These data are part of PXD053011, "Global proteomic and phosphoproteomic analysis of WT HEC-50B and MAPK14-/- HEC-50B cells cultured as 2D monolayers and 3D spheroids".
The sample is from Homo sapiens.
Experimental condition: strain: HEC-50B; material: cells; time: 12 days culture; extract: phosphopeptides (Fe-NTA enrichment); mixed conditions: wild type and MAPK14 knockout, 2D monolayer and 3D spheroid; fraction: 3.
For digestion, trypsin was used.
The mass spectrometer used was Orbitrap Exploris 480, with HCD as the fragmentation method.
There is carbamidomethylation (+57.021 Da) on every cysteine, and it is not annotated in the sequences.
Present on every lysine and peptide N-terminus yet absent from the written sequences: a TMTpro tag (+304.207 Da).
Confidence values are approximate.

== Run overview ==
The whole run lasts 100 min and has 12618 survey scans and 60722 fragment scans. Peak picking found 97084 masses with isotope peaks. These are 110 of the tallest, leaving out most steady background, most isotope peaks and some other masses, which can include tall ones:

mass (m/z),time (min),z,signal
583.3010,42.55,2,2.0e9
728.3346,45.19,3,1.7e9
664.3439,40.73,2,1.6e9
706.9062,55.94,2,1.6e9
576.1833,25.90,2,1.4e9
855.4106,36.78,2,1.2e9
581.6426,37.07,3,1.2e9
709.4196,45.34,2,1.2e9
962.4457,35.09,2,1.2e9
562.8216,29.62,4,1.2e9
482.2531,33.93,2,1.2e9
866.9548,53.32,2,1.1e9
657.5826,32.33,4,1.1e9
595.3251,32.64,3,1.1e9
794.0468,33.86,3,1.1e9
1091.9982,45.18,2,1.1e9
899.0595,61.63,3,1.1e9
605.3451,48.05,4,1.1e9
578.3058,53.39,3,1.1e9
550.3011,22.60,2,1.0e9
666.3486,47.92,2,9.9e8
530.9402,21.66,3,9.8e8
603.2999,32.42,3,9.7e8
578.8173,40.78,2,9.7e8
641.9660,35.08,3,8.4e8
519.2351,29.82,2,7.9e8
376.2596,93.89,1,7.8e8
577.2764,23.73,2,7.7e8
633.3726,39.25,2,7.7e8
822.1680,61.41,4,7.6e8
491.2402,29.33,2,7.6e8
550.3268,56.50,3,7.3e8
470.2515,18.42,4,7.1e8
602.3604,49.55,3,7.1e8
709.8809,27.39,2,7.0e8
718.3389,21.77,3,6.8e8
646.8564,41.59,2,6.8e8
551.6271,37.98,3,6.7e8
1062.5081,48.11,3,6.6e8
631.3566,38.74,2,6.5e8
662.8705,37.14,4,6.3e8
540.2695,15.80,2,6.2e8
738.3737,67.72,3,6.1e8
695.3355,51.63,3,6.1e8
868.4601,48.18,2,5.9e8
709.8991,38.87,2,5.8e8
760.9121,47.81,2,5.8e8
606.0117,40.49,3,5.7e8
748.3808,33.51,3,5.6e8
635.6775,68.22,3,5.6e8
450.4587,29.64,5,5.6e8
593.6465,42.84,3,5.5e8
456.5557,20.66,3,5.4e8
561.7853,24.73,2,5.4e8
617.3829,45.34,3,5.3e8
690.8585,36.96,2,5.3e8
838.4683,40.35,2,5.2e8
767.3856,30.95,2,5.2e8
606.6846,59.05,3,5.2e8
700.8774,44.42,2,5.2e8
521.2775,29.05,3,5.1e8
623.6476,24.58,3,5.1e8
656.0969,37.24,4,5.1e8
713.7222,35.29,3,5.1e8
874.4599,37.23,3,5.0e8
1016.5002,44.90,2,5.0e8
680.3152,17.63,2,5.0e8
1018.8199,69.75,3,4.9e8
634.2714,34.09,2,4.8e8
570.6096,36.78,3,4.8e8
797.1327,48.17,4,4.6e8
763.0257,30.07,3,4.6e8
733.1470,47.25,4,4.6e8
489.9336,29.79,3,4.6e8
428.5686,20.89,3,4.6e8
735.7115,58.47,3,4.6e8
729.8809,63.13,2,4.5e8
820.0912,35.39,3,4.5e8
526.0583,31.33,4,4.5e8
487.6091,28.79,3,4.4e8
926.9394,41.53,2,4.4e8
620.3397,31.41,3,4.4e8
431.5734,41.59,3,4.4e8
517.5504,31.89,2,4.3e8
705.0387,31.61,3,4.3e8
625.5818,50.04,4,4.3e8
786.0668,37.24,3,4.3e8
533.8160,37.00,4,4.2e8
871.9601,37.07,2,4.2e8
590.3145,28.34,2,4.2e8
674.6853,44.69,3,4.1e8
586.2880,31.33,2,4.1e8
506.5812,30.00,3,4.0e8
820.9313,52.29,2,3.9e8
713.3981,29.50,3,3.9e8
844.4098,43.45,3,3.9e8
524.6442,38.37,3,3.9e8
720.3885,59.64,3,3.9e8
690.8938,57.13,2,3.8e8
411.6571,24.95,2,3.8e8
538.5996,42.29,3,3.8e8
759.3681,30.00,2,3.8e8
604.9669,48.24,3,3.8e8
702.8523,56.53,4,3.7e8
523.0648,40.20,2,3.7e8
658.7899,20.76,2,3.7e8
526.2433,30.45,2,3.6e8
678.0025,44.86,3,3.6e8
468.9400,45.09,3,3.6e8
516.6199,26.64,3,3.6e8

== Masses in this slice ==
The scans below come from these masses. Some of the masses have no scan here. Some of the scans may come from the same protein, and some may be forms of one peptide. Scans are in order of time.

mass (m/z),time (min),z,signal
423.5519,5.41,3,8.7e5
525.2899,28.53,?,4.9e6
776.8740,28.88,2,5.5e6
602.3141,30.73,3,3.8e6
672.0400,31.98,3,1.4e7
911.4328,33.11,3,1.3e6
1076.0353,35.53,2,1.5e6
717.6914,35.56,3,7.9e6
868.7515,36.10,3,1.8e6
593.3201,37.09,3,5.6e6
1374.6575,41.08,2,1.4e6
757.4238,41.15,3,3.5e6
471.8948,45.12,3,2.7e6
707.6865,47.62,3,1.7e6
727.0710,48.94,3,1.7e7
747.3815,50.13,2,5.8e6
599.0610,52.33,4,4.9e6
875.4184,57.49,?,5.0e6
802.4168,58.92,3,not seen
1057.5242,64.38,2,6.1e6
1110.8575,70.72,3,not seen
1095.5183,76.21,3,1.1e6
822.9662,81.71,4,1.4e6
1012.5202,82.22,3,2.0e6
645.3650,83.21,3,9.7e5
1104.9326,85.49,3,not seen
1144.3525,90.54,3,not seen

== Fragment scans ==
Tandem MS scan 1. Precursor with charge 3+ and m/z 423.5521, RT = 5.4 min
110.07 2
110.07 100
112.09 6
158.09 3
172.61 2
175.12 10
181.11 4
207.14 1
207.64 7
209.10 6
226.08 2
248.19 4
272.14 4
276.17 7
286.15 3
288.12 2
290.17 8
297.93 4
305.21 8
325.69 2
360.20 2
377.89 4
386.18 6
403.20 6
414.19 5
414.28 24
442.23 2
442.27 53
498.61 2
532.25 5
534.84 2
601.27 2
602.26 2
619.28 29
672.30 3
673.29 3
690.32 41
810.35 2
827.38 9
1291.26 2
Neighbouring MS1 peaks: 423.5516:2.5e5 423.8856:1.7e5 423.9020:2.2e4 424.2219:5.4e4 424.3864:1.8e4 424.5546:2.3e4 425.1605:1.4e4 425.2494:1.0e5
Top candidate: HHASENNR - 99%
From: Adenosine kinase (ADK, P55263)
Identified fragments: 110.07 imm H; 442.27 b_1; 690.32 y_6; 619.28 y_5; 414.28 a_1; 175.12 y_1; 827.38 y_7; 305.21 cleaved tag; 290.17 b_2++; 209.10 internal HA; 403.20 y_3; 112.09 imm R-NH3; 386.18 y_3-NH3; 414.19 y_7++; 532.25 y_4; 272.14 y_2-NH3; 181.11 internal HA-CO; 673.29 y_6-NH3; 672.30 y_6-H2O; 158.09 y_1-NH3; 602.26 y_5-NH3; 601.27 y_5-H2O; 810.35 y_7-NH3; 325.69 b_3++; 360.20 b_4-H2O++

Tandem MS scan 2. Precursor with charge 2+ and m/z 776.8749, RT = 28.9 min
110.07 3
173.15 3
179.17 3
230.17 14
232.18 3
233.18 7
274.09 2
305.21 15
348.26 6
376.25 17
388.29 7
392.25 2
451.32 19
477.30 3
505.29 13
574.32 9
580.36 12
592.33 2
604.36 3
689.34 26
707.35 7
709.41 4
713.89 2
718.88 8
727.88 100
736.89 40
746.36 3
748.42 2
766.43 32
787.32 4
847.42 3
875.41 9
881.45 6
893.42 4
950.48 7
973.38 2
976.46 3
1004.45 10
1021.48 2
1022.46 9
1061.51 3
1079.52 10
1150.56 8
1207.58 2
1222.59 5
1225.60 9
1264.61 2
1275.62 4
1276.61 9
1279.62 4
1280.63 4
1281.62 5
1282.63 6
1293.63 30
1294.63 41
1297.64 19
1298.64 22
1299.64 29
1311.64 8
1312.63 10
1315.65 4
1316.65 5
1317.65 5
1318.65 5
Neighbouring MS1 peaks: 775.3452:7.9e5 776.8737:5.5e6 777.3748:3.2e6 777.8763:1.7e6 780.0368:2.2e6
Top candidate: AES[+79.9663]DGEEK - 99%
From: Small subunit processome component 20 homolog (UTP20, O75691)
Identified fragments: 727.88 precursor-H3PO4++; 766.43 y_4; 689.34 b_4-H3PO4; 451.32 y_1; 376.25 b_1; 305.21 cleaved tag; 505.29 b_2; 580.36 y_2; 1079.52 y_7-H3PO4; 1004.45 b_7-H3PO4; 574.32 b_3-H3PO4; 875.41 b_6-H3PO4; 950.48 y_6-H3PO4; 881.45 y_5; 348.26 a_1; 787.32 b_4; 709.41 y_3; 477.30 a_2; 746.36 b_5-H3PO4; 748.42 y_4-H2O; 973.38 b_6

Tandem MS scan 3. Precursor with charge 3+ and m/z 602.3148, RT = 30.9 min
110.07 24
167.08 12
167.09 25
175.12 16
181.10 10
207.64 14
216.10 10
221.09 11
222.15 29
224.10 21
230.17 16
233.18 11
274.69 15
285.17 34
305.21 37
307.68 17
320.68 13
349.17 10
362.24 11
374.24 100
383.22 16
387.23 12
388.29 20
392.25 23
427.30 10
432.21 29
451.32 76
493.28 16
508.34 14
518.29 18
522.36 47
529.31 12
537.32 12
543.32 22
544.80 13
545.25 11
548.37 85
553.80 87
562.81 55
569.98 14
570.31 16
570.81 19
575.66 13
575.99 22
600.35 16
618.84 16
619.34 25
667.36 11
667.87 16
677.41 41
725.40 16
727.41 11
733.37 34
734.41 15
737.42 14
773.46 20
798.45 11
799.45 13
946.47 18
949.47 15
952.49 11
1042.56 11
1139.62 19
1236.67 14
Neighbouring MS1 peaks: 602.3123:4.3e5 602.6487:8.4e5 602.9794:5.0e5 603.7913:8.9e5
Top candidate: S[+79.9663]PPEPRSEVVPAR - 90%
From: Receptor-interacting serine/threonine-protein kinase 4 (RIPK4, P57078)
Identified fragments: 305.21 cleaved tag; 1139.62 y_10; 570.81 y_10++ iso1; 618.84 y_11++; 570.31 y_10++; 175.12 y_1; 667.87 y_12++ iso1; 1236.67 y_11; 667.36 y_12++

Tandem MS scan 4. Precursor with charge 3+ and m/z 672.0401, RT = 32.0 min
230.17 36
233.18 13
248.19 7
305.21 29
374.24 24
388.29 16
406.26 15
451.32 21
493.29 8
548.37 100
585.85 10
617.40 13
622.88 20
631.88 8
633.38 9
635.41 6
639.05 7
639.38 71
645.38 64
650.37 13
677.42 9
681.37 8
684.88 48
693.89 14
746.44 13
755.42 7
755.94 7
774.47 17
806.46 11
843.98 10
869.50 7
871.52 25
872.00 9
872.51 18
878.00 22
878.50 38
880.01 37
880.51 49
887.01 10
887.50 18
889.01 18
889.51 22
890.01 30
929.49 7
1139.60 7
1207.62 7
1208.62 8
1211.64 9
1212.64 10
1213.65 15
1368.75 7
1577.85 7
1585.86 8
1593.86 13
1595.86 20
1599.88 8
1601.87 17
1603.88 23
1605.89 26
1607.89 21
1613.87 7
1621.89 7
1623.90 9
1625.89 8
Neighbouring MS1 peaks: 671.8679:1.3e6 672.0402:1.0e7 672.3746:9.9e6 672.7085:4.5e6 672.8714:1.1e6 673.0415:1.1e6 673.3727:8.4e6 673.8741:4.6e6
Top candidate: TSSTGKES[+79.9663]PK - 99%
From: Cyclin-dependent kinase 14 (CDK14, O94921)
Identified fragments: 548.37 y_2; 639.38 precursor-H3PO4+++; 684.88 b_8-H3PO4++; 305.21 cleaved tag; 451.32 y_1; 406.26 b_1; 746.44 y_4-H3PO4; 650.37 b_7++; 617.40 y_3-H3PO4; 585.85 b_6++; 681.37 b_4; 493.29 b_2; 755.94 y_9-H3PO4++; 1368.75 b_8-H3PO4

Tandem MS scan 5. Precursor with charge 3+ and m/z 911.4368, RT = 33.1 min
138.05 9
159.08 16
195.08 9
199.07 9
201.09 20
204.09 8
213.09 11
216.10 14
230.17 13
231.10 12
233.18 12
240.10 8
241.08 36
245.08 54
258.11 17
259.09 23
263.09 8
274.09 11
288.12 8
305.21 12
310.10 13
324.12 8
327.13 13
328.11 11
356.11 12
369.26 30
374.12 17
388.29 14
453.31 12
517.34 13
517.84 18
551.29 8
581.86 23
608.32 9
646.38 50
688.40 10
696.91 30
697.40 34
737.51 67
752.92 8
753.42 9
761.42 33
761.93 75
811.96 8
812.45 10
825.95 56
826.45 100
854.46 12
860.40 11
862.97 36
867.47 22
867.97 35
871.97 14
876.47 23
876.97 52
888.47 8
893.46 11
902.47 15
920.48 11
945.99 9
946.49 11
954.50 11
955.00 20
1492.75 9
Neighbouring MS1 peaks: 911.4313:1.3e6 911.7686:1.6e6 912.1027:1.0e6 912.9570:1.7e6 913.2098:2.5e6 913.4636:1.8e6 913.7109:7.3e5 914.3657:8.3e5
Top candidate: KPAQEETEETSSQESAEED - 99%
From: High mobility group protein HMGI-C (HMGA2, P52926)
Identified fragments: 826.45 b_9++ iso1; 737.51 b_1; 825.95 b_9++; 245.08 y_2-H2O; 646.38 b_6++; 867.97 b_10-NH3++; 761.42 b_8++; 696.91 b_7++; 369.26 b_1++; 581.86 b_5++; 876.47 b_10++; 867.47 b_10-H2O++; 955.00 b_12-NH3++; 374.12 y_3-H2O; 517.34 b_4++; 453.31 b_3++; 305.21 cleaved tag; 954.50 b_12-H2O++; 753.42 b_8-NH3++ iso1; 288.12 internal ESA; 263.09 y_2; 752.92 b_8-NH3++

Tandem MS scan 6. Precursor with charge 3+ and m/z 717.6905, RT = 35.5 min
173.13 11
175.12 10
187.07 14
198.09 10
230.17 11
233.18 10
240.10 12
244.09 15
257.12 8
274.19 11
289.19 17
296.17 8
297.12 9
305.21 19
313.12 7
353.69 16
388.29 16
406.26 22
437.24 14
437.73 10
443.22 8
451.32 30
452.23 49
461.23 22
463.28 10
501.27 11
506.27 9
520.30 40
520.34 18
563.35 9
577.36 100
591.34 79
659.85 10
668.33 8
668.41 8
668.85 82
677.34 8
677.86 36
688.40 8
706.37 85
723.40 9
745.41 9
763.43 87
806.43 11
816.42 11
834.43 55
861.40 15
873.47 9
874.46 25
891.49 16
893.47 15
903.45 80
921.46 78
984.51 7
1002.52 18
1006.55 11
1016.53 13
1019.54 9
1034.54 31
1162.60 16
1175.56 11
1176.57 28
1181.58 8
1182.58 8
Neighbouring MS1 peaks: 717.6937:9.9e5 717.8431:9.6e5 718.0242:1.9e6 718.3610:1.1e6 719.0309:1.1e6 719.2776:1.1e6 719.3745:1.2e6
Top candidate: TGGADQSLQQGEGS[+79.9663]K - 99%
From: Signal recognition particle 19 kDa protein (SRP19, P09132)
Identified fragments: 577.36 y_3-H3PO4; 763.43 y_5-H3PO4; 706.37 b_5; 903.45 b_7-H2O; 591.34 b_4; 921.46 b_7; 834.43 b_6; 520.30 b_3; 1034.54 b_8; 451.32 y_1; 406.26 b_1; 305.21 cleaved tag; 520.34 y_2-H3PO4; 289.19 y_3-H3PO4++; 891.49 y_6-H3PO4; 1162.60 b_9; 893.47 a_7; 244.09 internal DQ; 861.40 y_5; 187.07 internal AD; 1016.53 b_8-H2O; 816.42 b_6-H2O; 806.43 a_6; 1006.55 a_8; 463.28 b_2; 563.35 a_4; 1019.54 y_7-H3PO4; 257.12 internal QQ

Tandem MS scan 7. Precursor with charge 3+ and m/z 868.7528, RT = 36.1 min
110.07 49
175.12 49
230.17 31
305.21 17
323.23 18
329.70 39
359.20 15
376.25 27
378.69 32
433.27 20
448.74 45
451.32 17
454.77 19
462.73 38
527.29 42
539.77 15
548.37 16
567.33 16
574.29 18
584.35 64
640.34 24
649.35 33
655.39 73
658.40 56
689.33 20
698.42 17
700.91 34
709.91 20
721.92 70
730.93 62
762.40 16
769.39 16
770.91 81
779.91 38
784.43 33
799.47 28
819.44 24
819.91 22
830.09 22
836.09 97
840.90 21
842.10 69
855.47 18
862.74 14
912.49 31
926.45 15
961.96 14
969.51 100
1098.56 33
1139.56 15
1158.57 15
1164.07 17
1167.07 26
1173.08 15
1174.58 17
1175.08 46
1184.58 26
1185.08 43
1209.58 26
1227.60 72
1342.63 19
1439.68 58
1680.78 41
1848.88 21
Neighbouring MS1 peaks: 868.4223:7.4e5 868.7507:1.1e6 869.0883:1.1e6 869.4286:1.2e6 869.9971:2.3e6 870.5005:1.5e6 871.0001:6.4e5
Top candidate: QRS[+79.9663]PAPGSPDEEGGAEAPAAGIR - 99%
From: Synemin (SYNM, O15061)
Identified fragments: 969.51 y_11; 836.09 precursor-H3PO4+++; 655.39 y_7; 1227.60 y_13; 584.35 y_6; 1439.68 y_15; 658.40 b_3-H3PO4; 175.12 y_1; 1680.78 y_18; 329.70 b_3-H3PO4++; 462.73 b_5++; 784.43 y_8; 1098.56 y_12; 378.69 b_3++; 912.49 y_10; 1209.58 y_13-H2O; 640.34 b_10-H3PO4++; 840.90 y_18++; 1848.88 y_20; 433.27 b_1; 689.33 b_10++; 1342.63 y_14; 574.29 b_8-H2O++; 855.47 y_9; 305.21 cleaved tag; 567.33 y_6-NH3; 769.39 b_12-H3PO4++; 926.45 b_16-H3PO4++; 539.77 b_7++; 862.74 precursor-H2O+++; 961.96 b_17-H3PO4++

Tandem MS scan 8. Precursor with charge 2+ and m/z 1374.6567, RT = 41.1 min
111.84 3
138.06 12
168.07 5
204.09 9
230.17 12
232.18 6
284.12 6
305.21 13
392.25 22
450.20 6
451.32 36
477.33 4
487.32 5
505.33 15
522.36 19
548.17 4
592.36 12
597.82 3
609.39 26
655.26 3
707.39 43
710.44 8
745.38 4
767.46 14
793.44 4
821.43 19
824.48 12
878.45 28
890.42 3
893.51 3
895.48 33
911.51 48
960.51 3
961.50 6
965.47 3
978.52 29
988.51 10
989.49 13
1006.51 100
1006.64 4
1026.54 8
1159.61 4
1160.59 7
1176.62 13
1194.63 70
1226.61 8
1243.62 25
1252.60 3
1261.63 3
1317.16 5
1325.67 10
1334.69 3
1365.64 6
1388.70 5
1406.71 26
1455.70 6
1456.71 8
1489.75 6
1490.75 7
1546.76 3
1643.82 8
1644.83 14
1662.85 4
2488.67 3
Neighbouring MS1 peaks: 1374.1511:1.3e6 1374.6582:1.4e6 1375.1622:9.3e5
Top candidate: SLSDNGQPGT[+79.9663]PDPADSGGTSAK selected as M+1 - 99%
From: Small subunit processome component 20 homolog (UTP20, O75691)
Identified fragments: 1006.51 b_7; 1194.63 y_10; 911.51 y_7; 707.39 b_4; 451.32 y_1; 978.52 a_7; 878.45 b_6; 609.39 y_3; 1406.71 y_12; 1243.62 b_10-H3PO4; 392.25 b_1; 821.43 b_5; 522.36 y_2; 505.33 b_2; 1644.83 y_15-H3PO4 iso1; 767.46 y_5; 989.49 b_7-NH3; 305.21 cleaved tag; 1176.62 y_10-H2O; 824.48 y_6; 592.36 b_3; 988.51 b_7-H2O; 1643.82 y_15-H3PO4; 710.44 y_4; 1456.71 b_12-H3PO4 iso1; 1026.54 y_8; 1160.59 b_9; 1490.75 y_13-H3PO4 iso1; 1365.64 precursor-NH3++; 1455.70 b_12-H3PO4; 1489.75 y_13-H3PO4; 284.12 internal DPA; 1388.70 y_12-H2O; 487.32 b_2-H2O; 477.33 a_2; 745.38 y_13-H3PO4++; 548.17 internal PGT[+79.9663]PD; 793.44 a_5; 893.51 y_7-H2O; 1546.76 y_14-H3PO4

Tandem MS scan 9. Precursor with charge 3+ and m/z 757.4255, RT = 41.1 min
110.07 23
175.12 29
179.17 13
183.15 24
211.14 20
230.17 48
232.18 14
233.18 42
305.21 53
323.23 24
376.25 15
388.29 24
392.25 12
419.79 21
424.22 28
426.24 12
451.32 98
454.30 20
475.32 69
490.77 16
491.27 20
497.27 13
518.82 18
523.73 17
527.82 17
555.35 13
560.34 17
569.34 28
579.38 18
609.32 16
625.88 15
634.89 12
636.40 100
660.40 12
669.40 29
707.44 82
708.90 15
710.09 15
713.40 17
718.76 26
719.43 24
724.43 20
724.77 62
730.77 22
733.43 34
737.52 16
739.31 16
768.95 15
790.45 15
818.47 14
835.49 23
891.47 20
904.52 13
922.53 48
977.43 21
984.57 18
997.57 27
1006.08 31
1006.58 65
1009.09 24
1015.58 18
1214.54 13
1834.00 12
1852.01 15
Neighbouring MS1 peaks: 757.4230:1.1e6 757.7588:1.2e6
Top candidate: KTS[+79.9663]ETLSQAGQK - 90%; else KTSET[+79.9663]LSQAGQK - 5%
From: a variant or close relative of Tumor protein D53 (TPD52L1, Q16890)
Identified fragments for the first candidate: 636.40 y_3; 451.32 y_1; 707.44 y_4; 724.77 precursor-H3PO4+++; 305.21 cleaved tag; 922.53 y_6; 733.43 b_8-H3PO4++; 669.40 b_7-H3PO4++; 569.34 b_5-H3PO4++; 835.49 y_5; 419.79 b_2++; 454.30 b_3-H3PO4++; 518.82 b_4-H3PO4++; 579.38 y_2; 609.32 b_5-H2O++; 737.52 b_1; 768.95 b_9-H3PO4++; 625.88 b_6-H3PO4++; 818.47 y_5-NH3; 904.52 y_6-H2O

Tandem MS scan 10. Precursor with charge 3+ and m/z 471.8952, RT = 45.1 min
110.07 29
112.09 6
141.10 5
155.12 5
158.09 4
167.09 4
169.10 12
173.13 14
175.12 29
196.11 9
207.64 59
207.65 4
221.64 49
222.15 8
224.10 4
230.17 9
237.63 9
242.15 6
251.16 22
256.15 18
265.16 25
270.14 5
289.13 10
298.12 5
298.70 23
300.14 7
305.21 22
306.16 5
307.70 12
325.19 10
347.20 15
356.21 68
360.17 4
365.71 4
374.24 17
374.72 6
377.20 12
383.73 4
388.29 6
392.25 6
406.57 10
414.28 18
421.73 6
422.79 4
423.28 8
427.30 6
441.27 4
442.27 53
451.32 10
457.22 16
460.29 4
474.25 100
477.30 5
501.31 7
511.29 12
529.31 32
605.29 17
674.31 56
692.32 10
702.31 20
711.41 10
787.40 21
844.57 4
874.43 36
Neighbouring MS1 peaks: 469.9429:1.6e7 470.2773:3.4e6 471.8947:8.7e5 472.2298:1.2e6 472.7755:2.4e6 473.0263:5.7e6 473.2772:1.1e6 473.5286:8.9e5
Top candidate: HSIS[+79.9663]MPAMR - 99%
From: Tumor protein D53 (TPD52L1, Q16890) (or a close relative)
Identified fragments: 474.25 y_4; 356.21 b_4-H3PO4++; 674.31 y_6-H3PO4; 442.27 b_1; 221.64 b_1++; 874.43 y_8-H3PO4; 529.31 b_2; 175.12 y_1; 110.07 imm H; 265.16 b_2++; 305.21 cleaved tag; 787.40 y_7-H3PO4; 414.28 a_1; 256.15 b_2-H2O++; 605.29 y_5; 457.22 y_4-NH3; 377.20 y_3; 169.10 internal PA; 511.29 b_2-H2O; 711.41 b_4-H3PO4; 289.13 y_2-NH3; 237.63 y_4++; 501.31 a_2; 300.14 internal MPA; 112.09 imm R-NH3; 421.73 b_5-H3PO4++; 306.16 y_2; 141.10 internal PA-CO; 158.09 y_1-NH3; 360.17 y_3-NH3

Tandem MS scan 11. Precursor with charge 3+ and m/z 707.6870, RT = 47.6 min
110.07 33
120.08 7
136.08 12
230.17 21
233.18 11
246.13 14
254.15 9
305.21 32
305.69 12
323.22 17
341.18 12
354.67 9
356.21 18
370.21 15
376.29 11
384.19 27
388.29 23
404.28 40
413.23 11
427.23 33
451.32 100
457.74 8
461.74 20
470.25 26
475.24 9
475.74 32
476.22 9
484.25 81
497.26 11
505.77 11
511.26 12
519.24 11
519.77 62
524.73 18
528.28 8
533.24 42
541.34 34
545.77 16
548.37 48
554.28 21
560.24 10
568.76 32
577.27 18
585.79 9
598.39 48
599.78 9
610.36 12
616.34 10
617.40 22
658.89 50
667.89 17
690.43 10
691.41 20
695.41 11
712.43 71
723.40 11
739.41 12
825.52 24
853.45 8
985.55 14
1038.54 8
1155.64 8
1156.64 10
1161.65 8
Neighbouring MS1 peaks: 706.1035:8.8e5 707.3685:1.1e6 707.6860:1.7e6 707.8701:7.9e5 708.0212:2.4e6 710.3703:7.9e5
Top candidate: VHS[+79.9663]ENNACINFK - 99%
From: Cyclin-dependent kinase 14 (CDK14, O94921)
Identified fragments: 451.32 y_1; 484.25 b_6-H3PO4++; 712.43 y_3; 519.77 b_7-H3PO4++; 598.39 y_2; 533.24 b_6++; 404.28 b_1; 541.34 b_2; 427.23 b_5-H3PO4++; 110.07 imm H; 305.21 cleaved tag; 568.76 b_7++; 825.52 y_4; 524.73 b_6-NH3++; 370.21 b_4-H3PO4++; 985.55 y_5; 610.36 b_3-H3PO4; 305.69 b_3-H3PO4++; 739.41 b_4-H3PO4; 695.41 y_3-NH3; 376.29 a_1; 560.24 b_7-NH3++; 476.22 b_5++; 599.78 b_8-H3PO4++; 354.67 b_3++; 1038.54 b_7-H3PO4; 853.45 b_5-H3PO4; 120.08 imm F

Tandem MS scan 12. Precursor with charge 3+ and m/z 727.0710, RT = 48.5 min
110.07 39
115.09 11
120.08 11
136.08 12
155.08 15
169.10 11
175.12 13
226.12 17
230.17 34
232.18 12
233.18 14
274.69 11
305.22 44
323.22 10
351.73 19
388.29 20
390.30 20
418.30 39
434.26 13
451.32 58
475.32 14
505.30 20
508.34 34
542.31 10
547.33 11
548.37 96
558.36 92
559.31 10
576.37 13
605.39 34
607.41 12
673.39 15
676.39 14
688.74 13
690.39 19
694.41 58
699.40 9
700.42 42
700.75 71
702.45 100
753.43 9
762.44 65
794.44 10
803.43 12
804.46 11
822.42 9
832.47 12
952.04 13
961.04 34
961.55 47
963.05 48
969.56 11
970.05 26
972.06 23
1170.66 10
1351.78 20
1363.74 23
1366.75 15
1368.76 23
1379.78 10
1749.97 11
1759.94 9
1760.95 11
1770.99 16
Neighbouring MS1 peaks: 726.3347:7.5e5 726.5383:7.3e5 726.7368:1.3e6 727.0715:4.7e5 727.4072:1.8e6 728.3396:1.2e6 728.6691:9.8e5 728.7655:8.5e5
Top candidate: IGTPT[+79.9663]RPCPLPPGK - 50%; else IGT[+79.9663]PTRPCPLPPGK - 45%
From: Epidermal growth factor receptor substrate 15 (EPS15, P42566)
Identified fragments for the first candidate: 702.45 y_4; 548.37 a_3; 558.36 b_3-H2O; 451.32 y_1; 694.41 precursor-H3PO4+++; 305.22 cleaved tag; 418.30 b_1; 508.34 y_2; 605.39 y_3; 390.30 a_1; 351.73 y_4++; 690.39 b_10-H3PO4++; 475.32 b_2; 576.37 b_3; 832.47 y_13-H3PO4++; 1379.78 b_10-H3PO4; 753.43 y_11-H3PO4++

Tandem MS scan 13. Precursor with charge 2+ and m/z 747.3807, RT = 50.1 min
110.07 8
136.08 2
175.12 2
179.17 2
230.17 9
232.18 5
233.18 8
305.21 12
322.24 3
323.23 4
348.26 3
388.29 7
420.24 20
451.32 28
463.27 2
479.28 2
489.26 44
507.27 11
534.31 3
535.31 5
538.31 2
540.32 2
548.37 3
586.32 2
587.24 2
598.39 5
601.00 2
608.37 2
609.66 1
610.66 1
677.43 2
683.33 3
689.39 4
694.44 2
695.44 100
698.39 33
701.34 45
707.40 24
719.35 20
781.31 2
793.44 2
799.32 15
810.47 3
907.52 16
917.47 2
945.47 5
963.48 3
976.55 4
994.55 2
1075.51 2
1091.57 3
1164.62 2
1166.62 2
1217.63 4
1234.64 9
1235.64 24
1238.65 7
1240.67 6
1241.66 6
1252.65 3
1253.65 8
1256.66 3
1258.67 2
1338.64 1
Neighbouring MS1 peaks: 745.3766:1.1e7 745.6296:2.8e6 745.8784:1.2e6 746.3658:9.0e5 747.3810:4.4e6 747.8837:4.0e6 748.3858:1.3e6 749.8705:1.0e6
Top candidate: DS[+79.9663]PDPFK - 99%
From: Epidermal growth factor receptor substrate 15 (EPS15, P42566)
Identified fragments: 695.44 y_3; 701.34 b_4-H3PO4; 489.26 b_2-H3PO4; 698.39 precursor-H3PO4++; 451.32 y_1; 420.24 b_1; 907.52 y_5; 799.32 b_4; 305.21 cleaved tag; 598.39 y_2; 945.47 b_6-H3PO4; 976.55 y_6-H3PO4; 810.47 y_4; 677.43 y_3-H2O; 586.32 b_3-H3PO4; 781.31 b_4-H2O; 587.24 b_2; 793.44 y_4-NH3

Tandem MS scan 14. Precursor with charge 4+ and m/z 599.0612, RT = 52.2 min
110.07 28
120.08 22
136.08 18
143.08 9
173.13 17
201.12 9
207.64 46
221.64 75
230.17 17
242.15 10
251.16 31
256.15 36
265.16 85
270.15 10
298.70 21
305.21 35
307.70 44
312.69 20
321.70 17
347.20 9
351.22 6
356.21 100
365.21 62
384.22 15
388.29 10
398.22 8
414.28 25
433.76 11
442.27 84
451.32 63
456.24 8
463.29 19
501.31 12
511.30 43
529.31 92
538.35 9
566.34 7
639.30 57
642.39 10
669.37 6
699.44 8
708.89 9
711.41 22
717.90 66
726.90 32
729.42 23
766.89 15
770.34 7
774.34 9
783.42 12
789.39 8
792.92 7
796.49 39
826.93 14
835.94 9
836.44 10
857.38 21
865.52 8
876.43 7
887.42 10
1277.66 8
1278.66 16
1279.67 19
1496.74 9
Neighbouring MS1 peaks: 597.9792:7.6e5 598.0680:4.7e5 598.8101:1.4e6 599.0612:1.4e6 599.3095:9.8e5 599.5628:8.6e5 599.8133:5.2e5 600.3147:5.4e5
Top candidate: HSISMPAMRNS[+79.9663]PTFK selected as M+1 - 98%
From: Tumor protein D53 (TPD52L1, Q16890) (or a close relative)
Identified fragments: 356.21 b_4-H2O++; 529.31 b_2; 265.16 b_2++; 442.27 b_1; 221.64 b_1++; 717.90 y_10-H3PO4++; 451.32 y_1; 365.21 b_4++; 511.30 b_2-H2O; 796.49 y_4; 256.15 b_2-H2O++; 305.21 cleaved tag; 110.07 imm H; 414.28 a_1; 729.42 b_4; 120.08 imm F; 711.41 b_4-H2O; 312.69 b_3-H2O++; 173.13 internal SI-CO; 321.70 b_3++; 766.89 y_10++; 826.93 y_12-H3PO4++; 783.42 y_11-H3PO4++; 501.31 a_2; 642.39 b_3; 201.12 internal SI; 699.44 y_3; 865.52 y_5-H3PO4; 456.24 internal PAMR; 669.37 y_9-H3PO4++

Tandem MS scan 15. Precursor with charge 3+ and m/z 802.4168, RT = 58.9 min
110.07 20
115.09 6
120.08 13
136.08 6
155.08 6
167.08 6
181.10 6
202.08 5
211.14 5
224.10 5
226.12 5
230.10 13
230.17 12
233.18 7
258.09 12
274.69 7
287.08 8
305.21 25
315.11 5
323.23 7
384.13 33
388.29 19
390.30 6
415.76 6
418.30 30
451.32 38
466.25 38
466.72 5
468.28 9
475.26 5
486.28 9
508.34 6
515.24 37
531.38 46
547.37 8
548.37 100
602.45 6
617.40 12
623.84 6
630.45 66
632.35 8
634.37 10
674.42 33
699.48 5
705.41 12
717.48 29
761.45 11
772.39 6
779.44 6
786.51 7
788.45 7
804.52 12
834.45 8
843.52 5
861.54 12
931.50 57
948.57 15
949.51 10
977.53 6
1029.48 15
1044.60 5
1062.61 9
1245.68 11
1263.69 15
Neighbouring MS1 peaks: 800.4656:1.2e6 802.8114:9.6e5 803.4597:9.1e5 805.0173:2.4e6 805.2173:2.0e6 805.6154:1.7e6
Top candidate: LLVSSGSNNSLPCGS[+79.9663]PK - 99%
From: Protein PRR14L (PRR14L, Q5THK1)
Identified fragments: 548.37 y_2; 630.45 b_3; 931.50 y_6-H3PO4; 531.38 b_2; 451.32 y_1; 466.25 y_6-H3PO4++; 515.24 y_6++; 674.42 y_4-H3PO4; 418.30 b_1; 717.48 b_4; 305.21 cleaved tag; 1029.48 y_6; 1263.69 b_10; 948.57 b_7; 230.10 internal PC-CO; 804.52 b_5; 861.54 b_6; 617.40 y_3-H3PO4; 258.09 internal PC; 1245.68 b_10-H2O; 1062.61 b_8; 834.45 y_5-H3PO4; 786.51 b_5-H2O; 274.69 y_2++; 390.30 a_1; 772.39 y_4; 602.45 a_3; 211.14 internal LP; 315.11 internal PCG; 699.48 b_4-H2O; 466.72 y_5++; 1044.60 b_8-H2O; 843.52 b_6-H2O; 202.08 internal SN

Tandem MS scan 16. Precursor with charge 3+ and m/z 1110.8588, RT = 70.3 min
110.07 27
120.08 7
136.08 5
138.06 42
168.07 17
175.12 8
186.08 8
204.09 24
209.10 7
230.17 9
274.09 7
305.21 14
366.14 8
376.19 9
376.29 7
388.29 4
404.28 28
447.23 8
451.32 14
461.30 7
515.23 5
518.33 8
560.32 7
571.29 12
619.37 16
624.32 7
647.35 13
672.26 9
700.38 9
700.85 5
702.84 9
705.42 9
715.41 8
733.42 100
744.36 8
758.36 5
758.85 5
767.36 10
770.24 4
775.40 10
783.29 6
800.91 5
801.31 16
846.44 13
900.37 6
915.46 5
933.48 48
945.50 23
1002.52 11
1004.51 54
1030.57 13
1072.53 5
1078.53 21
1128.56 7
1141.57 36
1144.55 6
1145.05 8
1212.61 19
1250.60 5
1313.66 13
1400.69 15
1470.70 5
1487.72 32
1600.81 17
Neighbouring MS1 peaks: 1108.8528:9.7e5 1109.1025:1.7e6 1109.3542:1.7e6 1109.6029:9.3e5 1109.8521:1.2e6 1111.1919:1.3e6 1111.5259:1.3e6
Top candidate: VGGTNPN[+0.9840]GGS[+79.9663]FEEVLSSTAHASAQSLAGGSR - 90%
From: Tumor protein D53 (TPD52L1, Q16890)
Identified fragments: 733.42 b_5; 1004.51 y_11; 933.48 y_10; 1141.57 y_12; 1487.72 y_16; 404.28 b_1; 110.07 imm H; 945.50 b_7; 1212.61 y_13; 1600.81 y_17; 619.37 b_4; 1400.69 y_15; 305.21 cleaved tag; 1313.66 y_14; 647.35 y_7; 846.44 y_9; 571.29 y_12++; 1002.52 b_8; 775.40 y_8; 705.42 a_5; 376.19 y_4; 1145.05 y_24-H3PO4++ iso1; 715.41 b_5-H2O; 744.36 y_16++; 447.23 y_5; 175.12 y_1; 518.33 b_3; 120.08 imm F; 376.29 a_1; 209.10 internal AH; 461.30 b_2; 1128.56 b_10-H3PO4; 560.32 y_6; 1144.55 y_24-H3PO4++; 700.85 y_15++; 1250.60 y_26-H3PO4++; 1470.70 y_16-NH3; 800.91 y_17++

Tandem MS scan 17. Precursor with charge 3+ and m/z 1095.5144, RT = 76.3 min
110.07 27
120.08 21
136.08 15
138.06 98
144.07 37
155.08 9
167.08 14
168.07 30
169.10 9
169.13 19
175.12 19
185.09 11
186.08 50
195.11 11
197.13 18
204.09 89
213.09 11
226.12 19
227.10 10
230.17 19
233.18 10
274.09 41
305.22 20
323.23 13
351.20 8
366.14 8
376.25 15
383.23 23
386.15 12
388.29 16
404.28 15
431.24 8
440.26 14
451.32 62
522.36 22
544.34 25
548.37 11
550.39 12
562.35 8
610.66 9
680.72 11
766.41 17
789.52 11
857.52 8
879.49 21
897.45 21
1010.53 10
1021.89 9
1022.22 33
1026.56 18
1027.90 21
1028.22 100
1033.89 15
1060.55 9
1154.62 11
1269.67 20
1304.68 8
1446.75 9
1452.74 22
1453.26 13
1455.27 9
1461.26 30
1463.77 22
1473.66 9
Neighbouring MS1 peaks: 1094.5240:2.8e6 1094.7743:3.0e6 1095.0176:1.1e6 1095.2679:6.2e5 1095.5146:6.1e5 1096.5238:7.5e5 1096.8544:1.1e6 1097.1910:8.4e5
Top candidate: no confident match

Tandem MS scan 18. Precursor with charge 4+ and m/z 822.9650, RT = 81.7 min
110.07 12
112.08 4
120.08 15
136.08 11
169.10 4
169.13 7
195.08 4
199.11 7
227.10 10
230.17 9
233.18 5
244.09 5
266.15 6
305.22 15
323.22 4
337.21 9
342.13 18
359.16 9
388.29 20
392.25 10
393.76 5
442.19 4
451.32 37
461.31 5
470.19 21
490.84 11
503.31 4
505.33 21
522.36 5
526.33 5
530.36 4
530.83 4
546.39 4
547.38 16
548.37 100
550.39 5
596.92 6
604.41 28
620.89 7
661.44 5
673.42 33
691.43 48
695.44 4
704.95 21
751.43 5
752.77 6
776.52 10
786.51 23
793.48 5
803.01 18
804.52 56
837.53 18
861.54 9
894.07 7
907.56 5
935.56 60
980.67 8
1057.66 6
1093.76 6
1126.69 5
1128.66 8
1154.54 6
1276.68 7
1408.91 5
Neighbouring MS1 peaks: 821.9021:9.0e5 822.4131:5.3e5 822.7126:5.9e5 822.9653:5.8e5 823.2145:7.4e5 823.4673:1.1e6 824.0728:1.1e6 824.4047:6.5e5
Top candidate: SIVSLMPEDQIS[+79.9663]PVSEVLKPK - 99%
From: Protein PRR14L (PRR14L, Q5THK1)
Identified fragments: 548.37 y_2; 935.56 b_6; 804.52 b_5; 691.43 b_4; 451.32 y_1; 673.42 b_4-H2O; 604.41 b_3; 786.51 b_5-H2O; 505.33 b_2; 470.19 internal PEDQ; 704.95 y_7++; 803.01 y_9++; 342.13 internal PED; 837.53 y_10-H3PO4++; 547.38 y_4++; 305.22 cleaved tag; 490.84 y_3++; 776.52 a_5; 392.25 b_1; 227.10 internal PE; 980.67 y_3; 1128.66 y_15-H3PO4++; 1276.68 b_9; 894.07 y_11-H3PO4++; 199.11 internal PE-CO; 596.92 y_5++; 1093.76 y_4; 907.56 a_6; 244.09 internal DQ; 661.44 y_6++; 1408.91 y_7; 530.36 y_2-H2O; 546.39 internal LK

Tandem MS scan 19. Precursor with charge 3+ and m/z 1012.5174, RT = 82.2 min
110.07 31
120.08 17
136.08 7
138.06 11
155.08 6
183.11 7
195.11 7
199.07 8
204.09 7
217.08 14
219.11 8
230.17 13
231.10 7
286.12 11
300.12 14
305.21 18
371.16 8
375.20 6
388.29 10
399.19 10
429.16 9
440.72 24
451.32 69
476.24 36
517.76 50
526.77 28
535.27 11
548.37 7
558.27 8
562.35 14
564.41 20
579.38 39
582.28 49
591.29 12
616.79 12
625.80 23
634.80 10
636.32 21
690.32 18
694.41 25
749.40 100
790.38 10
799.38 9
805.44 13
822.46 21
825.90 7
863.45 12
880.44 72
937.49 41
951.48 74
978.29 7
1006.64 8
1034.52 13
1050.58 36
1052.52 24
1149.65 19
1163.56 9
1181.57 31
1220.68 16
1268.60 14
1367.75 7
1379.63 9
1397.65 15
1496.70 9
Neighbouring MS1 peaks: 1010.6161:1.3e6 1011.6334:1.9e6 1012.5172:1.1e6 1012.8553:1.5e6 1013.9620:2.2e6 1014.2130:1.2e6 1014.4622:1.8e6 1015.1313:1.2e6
Top candidate: DDTIMATESEVTAFAVLDQDQK - 99%
From: Adenosine kinase (ADK, P55263)
Identified fragments: 749.40 b_4; 951.48 b_6; 880.44 b_5; 451.32 y_1; 937.49 y_5; 579.38 y_2; 1050.58 y_6; 1181.57 b_8; 694.41 y_3; 1052.52 b_7; 822.46 y_4; 636.32 b_3; 1149.65 y_7; 305.21 cleaved tag; 120.08 imm F; 1220.68 y_8; 1397.65 b_10; 217.08 internal DT; 1268.60 b_9; 562.35 y_2-NH3; 805.44 y_4-NH3; 1034.52 b_7-H2O; 535.27 b_2; 1379.63 b_10-H2O; 1163.56 b_8-H2O; 1496.70 b_11; 219.11 internal AF; 199.07 internal DT-H2O; 231.10 internal TE; 1367.75 y_9

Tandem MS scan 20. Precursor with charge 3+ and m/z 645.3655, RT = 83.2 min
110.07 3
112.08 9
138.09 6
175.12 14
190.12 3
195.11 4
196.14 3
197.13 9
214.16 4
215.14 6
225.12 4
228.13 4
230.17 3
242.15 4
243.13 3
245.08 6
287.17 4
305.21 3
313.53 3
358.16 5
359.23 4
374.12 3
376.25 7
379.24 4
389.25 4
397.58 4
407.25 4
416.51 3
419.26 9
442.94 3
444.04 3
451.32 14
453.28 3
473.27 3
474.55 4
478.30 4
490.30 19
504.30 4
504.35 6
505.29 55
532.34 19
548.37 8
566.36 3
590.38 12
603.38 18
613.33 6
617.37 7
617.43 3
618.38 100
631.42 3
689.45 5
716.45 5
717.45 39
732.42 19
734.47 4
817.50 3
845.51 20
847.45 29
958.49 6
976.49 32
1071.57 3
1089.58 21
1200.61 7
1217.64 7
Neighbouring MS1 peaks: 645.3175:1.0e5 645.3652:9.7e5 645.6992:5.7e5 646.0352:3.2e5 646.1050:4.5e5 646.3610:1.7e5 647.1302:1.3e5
Top candidate: AELVQLEDEITTLR - 99%
From: Tumor protein D53 (TPD52L1, Q16890)
Identified fragments: 618.38 b_3; 505.29 b_2; 717.45 b_4; 976.49 y_8; 847.45 y_7; 1089.58 y_9; 845.51 b_5; 732.42 y_6; 490.30 y_4; 603.38 y_5; 175.12 y_1; 590.38 a_3; 197.13 internal IT-H2O; 1200.61 y_10-NH3; 1217.64 y_10; 376.25 b_1; 958.49 y_8-H2O; 245.08 internal ED; 215.14 internal IT; 689.45 a_4; 358.16 internal LED; 228.13 internal VQ; 389.25 y_3; 242.15 internal QL; 214.16 internal QL-CO; 225.12 internal EL-H2O; 374.12 internal EDE; 243.13 internal EL; 1071.57 y_9-H2O; 473.27 y_4-NH3; 305.21 cleaved tag

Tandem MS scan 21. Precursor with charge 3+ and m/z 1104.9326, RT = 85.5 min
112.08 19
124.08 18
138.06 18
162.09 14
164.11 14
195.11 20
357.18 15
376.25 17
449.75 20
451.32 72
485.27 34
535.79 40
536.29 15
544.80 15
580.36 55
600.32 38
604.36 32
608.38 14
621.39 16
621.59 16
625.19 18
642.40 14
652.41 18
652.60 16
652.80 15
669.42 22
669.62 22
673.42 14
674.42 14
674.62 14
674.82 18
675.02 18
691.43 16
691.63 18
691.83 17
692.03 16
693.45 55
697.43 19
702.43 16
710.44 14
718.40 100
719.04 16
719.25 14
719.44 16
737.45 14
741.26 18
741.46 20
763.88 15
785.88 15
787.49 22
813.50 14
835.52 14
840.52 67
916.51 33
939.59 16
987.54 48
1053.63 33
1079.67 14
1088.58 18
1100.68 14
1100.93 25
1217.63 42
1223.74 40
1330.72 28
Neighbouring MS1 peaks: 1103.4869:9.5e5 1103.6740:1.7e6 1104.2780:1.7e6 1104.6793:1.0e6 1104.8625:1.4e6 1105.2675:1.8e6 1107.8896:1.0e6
Top candidate: AVENPTATEIQDVCSAVGLNVFLEK - 99%
From: Signal recognition particle 19 kDa protein (SRP19, P09132)
Identified fragments: 718.40 b_4; 451.32 y_1; 840.52 y_4; 580.36 y_2; 693.45 y_3; 987.54 b_7; 1217.63 b_9; 1223.74 y_8; 916.51 b_6; 1053.63 y_6; 604.36 b_3; 1330.72 b_10; 1088.58 b_8; 376.25 b_1; 939.59 y_5; 357.18 internal IQD

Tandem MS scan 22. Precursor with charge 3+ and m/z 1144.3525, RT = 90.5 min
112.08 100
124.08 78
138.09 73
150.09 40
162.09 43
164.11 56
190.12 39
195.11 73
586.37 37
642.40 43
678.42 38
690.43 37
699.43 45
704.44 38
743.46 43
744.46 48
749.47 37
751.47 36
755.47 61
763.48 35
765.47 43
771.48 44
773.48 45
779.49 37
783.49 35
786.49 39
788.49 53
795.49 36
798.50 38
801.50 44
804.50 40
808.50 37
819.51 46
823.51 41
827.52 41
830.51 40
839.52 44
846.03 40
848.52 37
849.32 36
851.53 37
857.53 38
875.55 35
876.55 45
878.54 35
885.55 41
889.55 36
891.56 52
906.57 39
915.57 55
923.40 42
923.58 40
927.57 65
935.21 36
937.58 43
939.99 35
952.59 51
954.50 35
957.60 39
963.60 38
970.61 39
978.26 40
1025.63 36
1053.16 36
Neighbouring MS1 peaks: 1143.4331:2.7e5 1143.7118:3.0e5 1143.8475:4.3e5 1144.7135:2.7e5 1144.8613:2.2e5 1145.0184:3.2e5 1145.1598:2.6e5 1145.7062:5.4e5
Top candidate: not identified

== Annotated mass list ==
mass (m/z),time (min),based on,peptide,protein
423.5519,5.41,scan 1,HHASENNR,ADK
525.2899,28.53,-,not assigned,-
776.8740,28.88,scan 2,AES[+79.9663]DGEEK,UTP20
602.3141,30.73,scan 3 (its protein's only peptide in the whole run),S[+79.9663]PPEPRSEVVPAR,RIPK4 (rests on one peptide)
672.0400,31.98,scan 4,TSSTGKES[+79.9663]PK,CDK14
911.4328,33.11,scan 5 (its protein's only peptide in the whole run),KPAQEETEETSSQESAEED,HMGA2 (rests on one peptide)
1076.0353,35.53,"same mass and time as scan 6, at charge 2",TGGADQSLQQGEGS[+79.9663]K,SRP19
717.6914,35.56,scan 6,TGGADQSLQQGEGS[+79.9663]K,SRP19
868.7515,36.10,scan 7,QRS[+79.9663]PAPGSPDEEGGAEAPAAGIR,SYNM
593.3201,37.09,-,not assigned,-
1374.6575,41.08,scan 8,SLSDNGQPGT[+79.9663]PDPADSGGTSAK selected as M+1,UTP20
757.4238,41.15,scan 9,KTS[+79.9663]ETLSQAGQK (site uncertain),a variant or close relative of TPD52L1
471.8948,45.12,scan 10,HSIS[+79.9663]MPAMR,TPD52L1 (or a close relative)
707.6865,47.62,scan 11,VHS[+79.9663]ENNACINFK,CDK14
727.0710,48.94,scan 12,IGTPT[+79.9663]RPCPLPPGK (site uncertain),EPS15
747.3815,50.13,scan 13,DS[+79.9663]PDPFK,EPS15
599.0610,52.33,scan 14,HSISMPAMRNS[+79.9663]PTFK selected as M+1,TPD52L1 (or a close relative)
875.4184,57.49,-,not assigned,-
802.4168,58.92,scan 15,LLVSSGSNNSLPCGS[+79.9663]PK,PRR14L
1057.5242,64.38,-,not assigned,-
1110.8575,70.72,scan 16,VGGTNPN[+0.9840]GGS[+79.9663]FEEVLSSTAHASAQSLAGGSR,TPD52L1
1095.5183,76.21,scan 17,not assigned,-
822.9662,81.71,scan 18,SIVSLMPEDQIS[+79.9663]PVSEVLKPK,PRR14L
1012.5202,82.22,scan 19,DDTIMATESEVTAFAVLDQDQK,ADK
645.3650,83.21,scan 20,AELVQLEDEITTLR,TPD52L1
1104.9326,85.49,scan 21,AVENPTATEIQDVCSAVGLNVFLEK,SRP19
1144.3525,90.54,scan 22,not assigned,-

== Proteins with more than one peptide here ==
- Scans 1 and 19: 2 peptides of Adenosine kinase (ADK, P55263). These scans cover residues 201-208 and 286-307 of its 362 residues.
- Scans 2 and 8: 2 peptides of Small subunit processome component 20 homolog (UTP20, O75691). These scans cover residues 1732-1753 and 2599-2606 of its 2785 residues.
- Scans 4 and 11: 2 peptides of Cyclin-dependent kinase 14 (CDK14, O94921). These scans cover residues 93-114 of its 469 residues.
- Scans 6 and 21: 2 peptides of Signal recognition particle 19 kDa protein (SRP19, P09132). These scans cover residues 40-64 and 122-136 of its 144 residues.
- Scans 9, 10, 14, 16 and 20: 5 peptides of Tumor protein D53 (TPD52L1, Q16890) or of its close relatives.
- Scans 12 and 13: 2 peptides of Epidermal growth factor receptor substrate 15 (EPS15, P42566). These scans cover residues 775-788 and 795-801 of its 896 residues.
- Scans 15 and 18: 2 peptides of Protein PRR14L (PRR14L, Q5THK1). These scans cover residues 571-591 and 1015-1031 of its 2151 residues.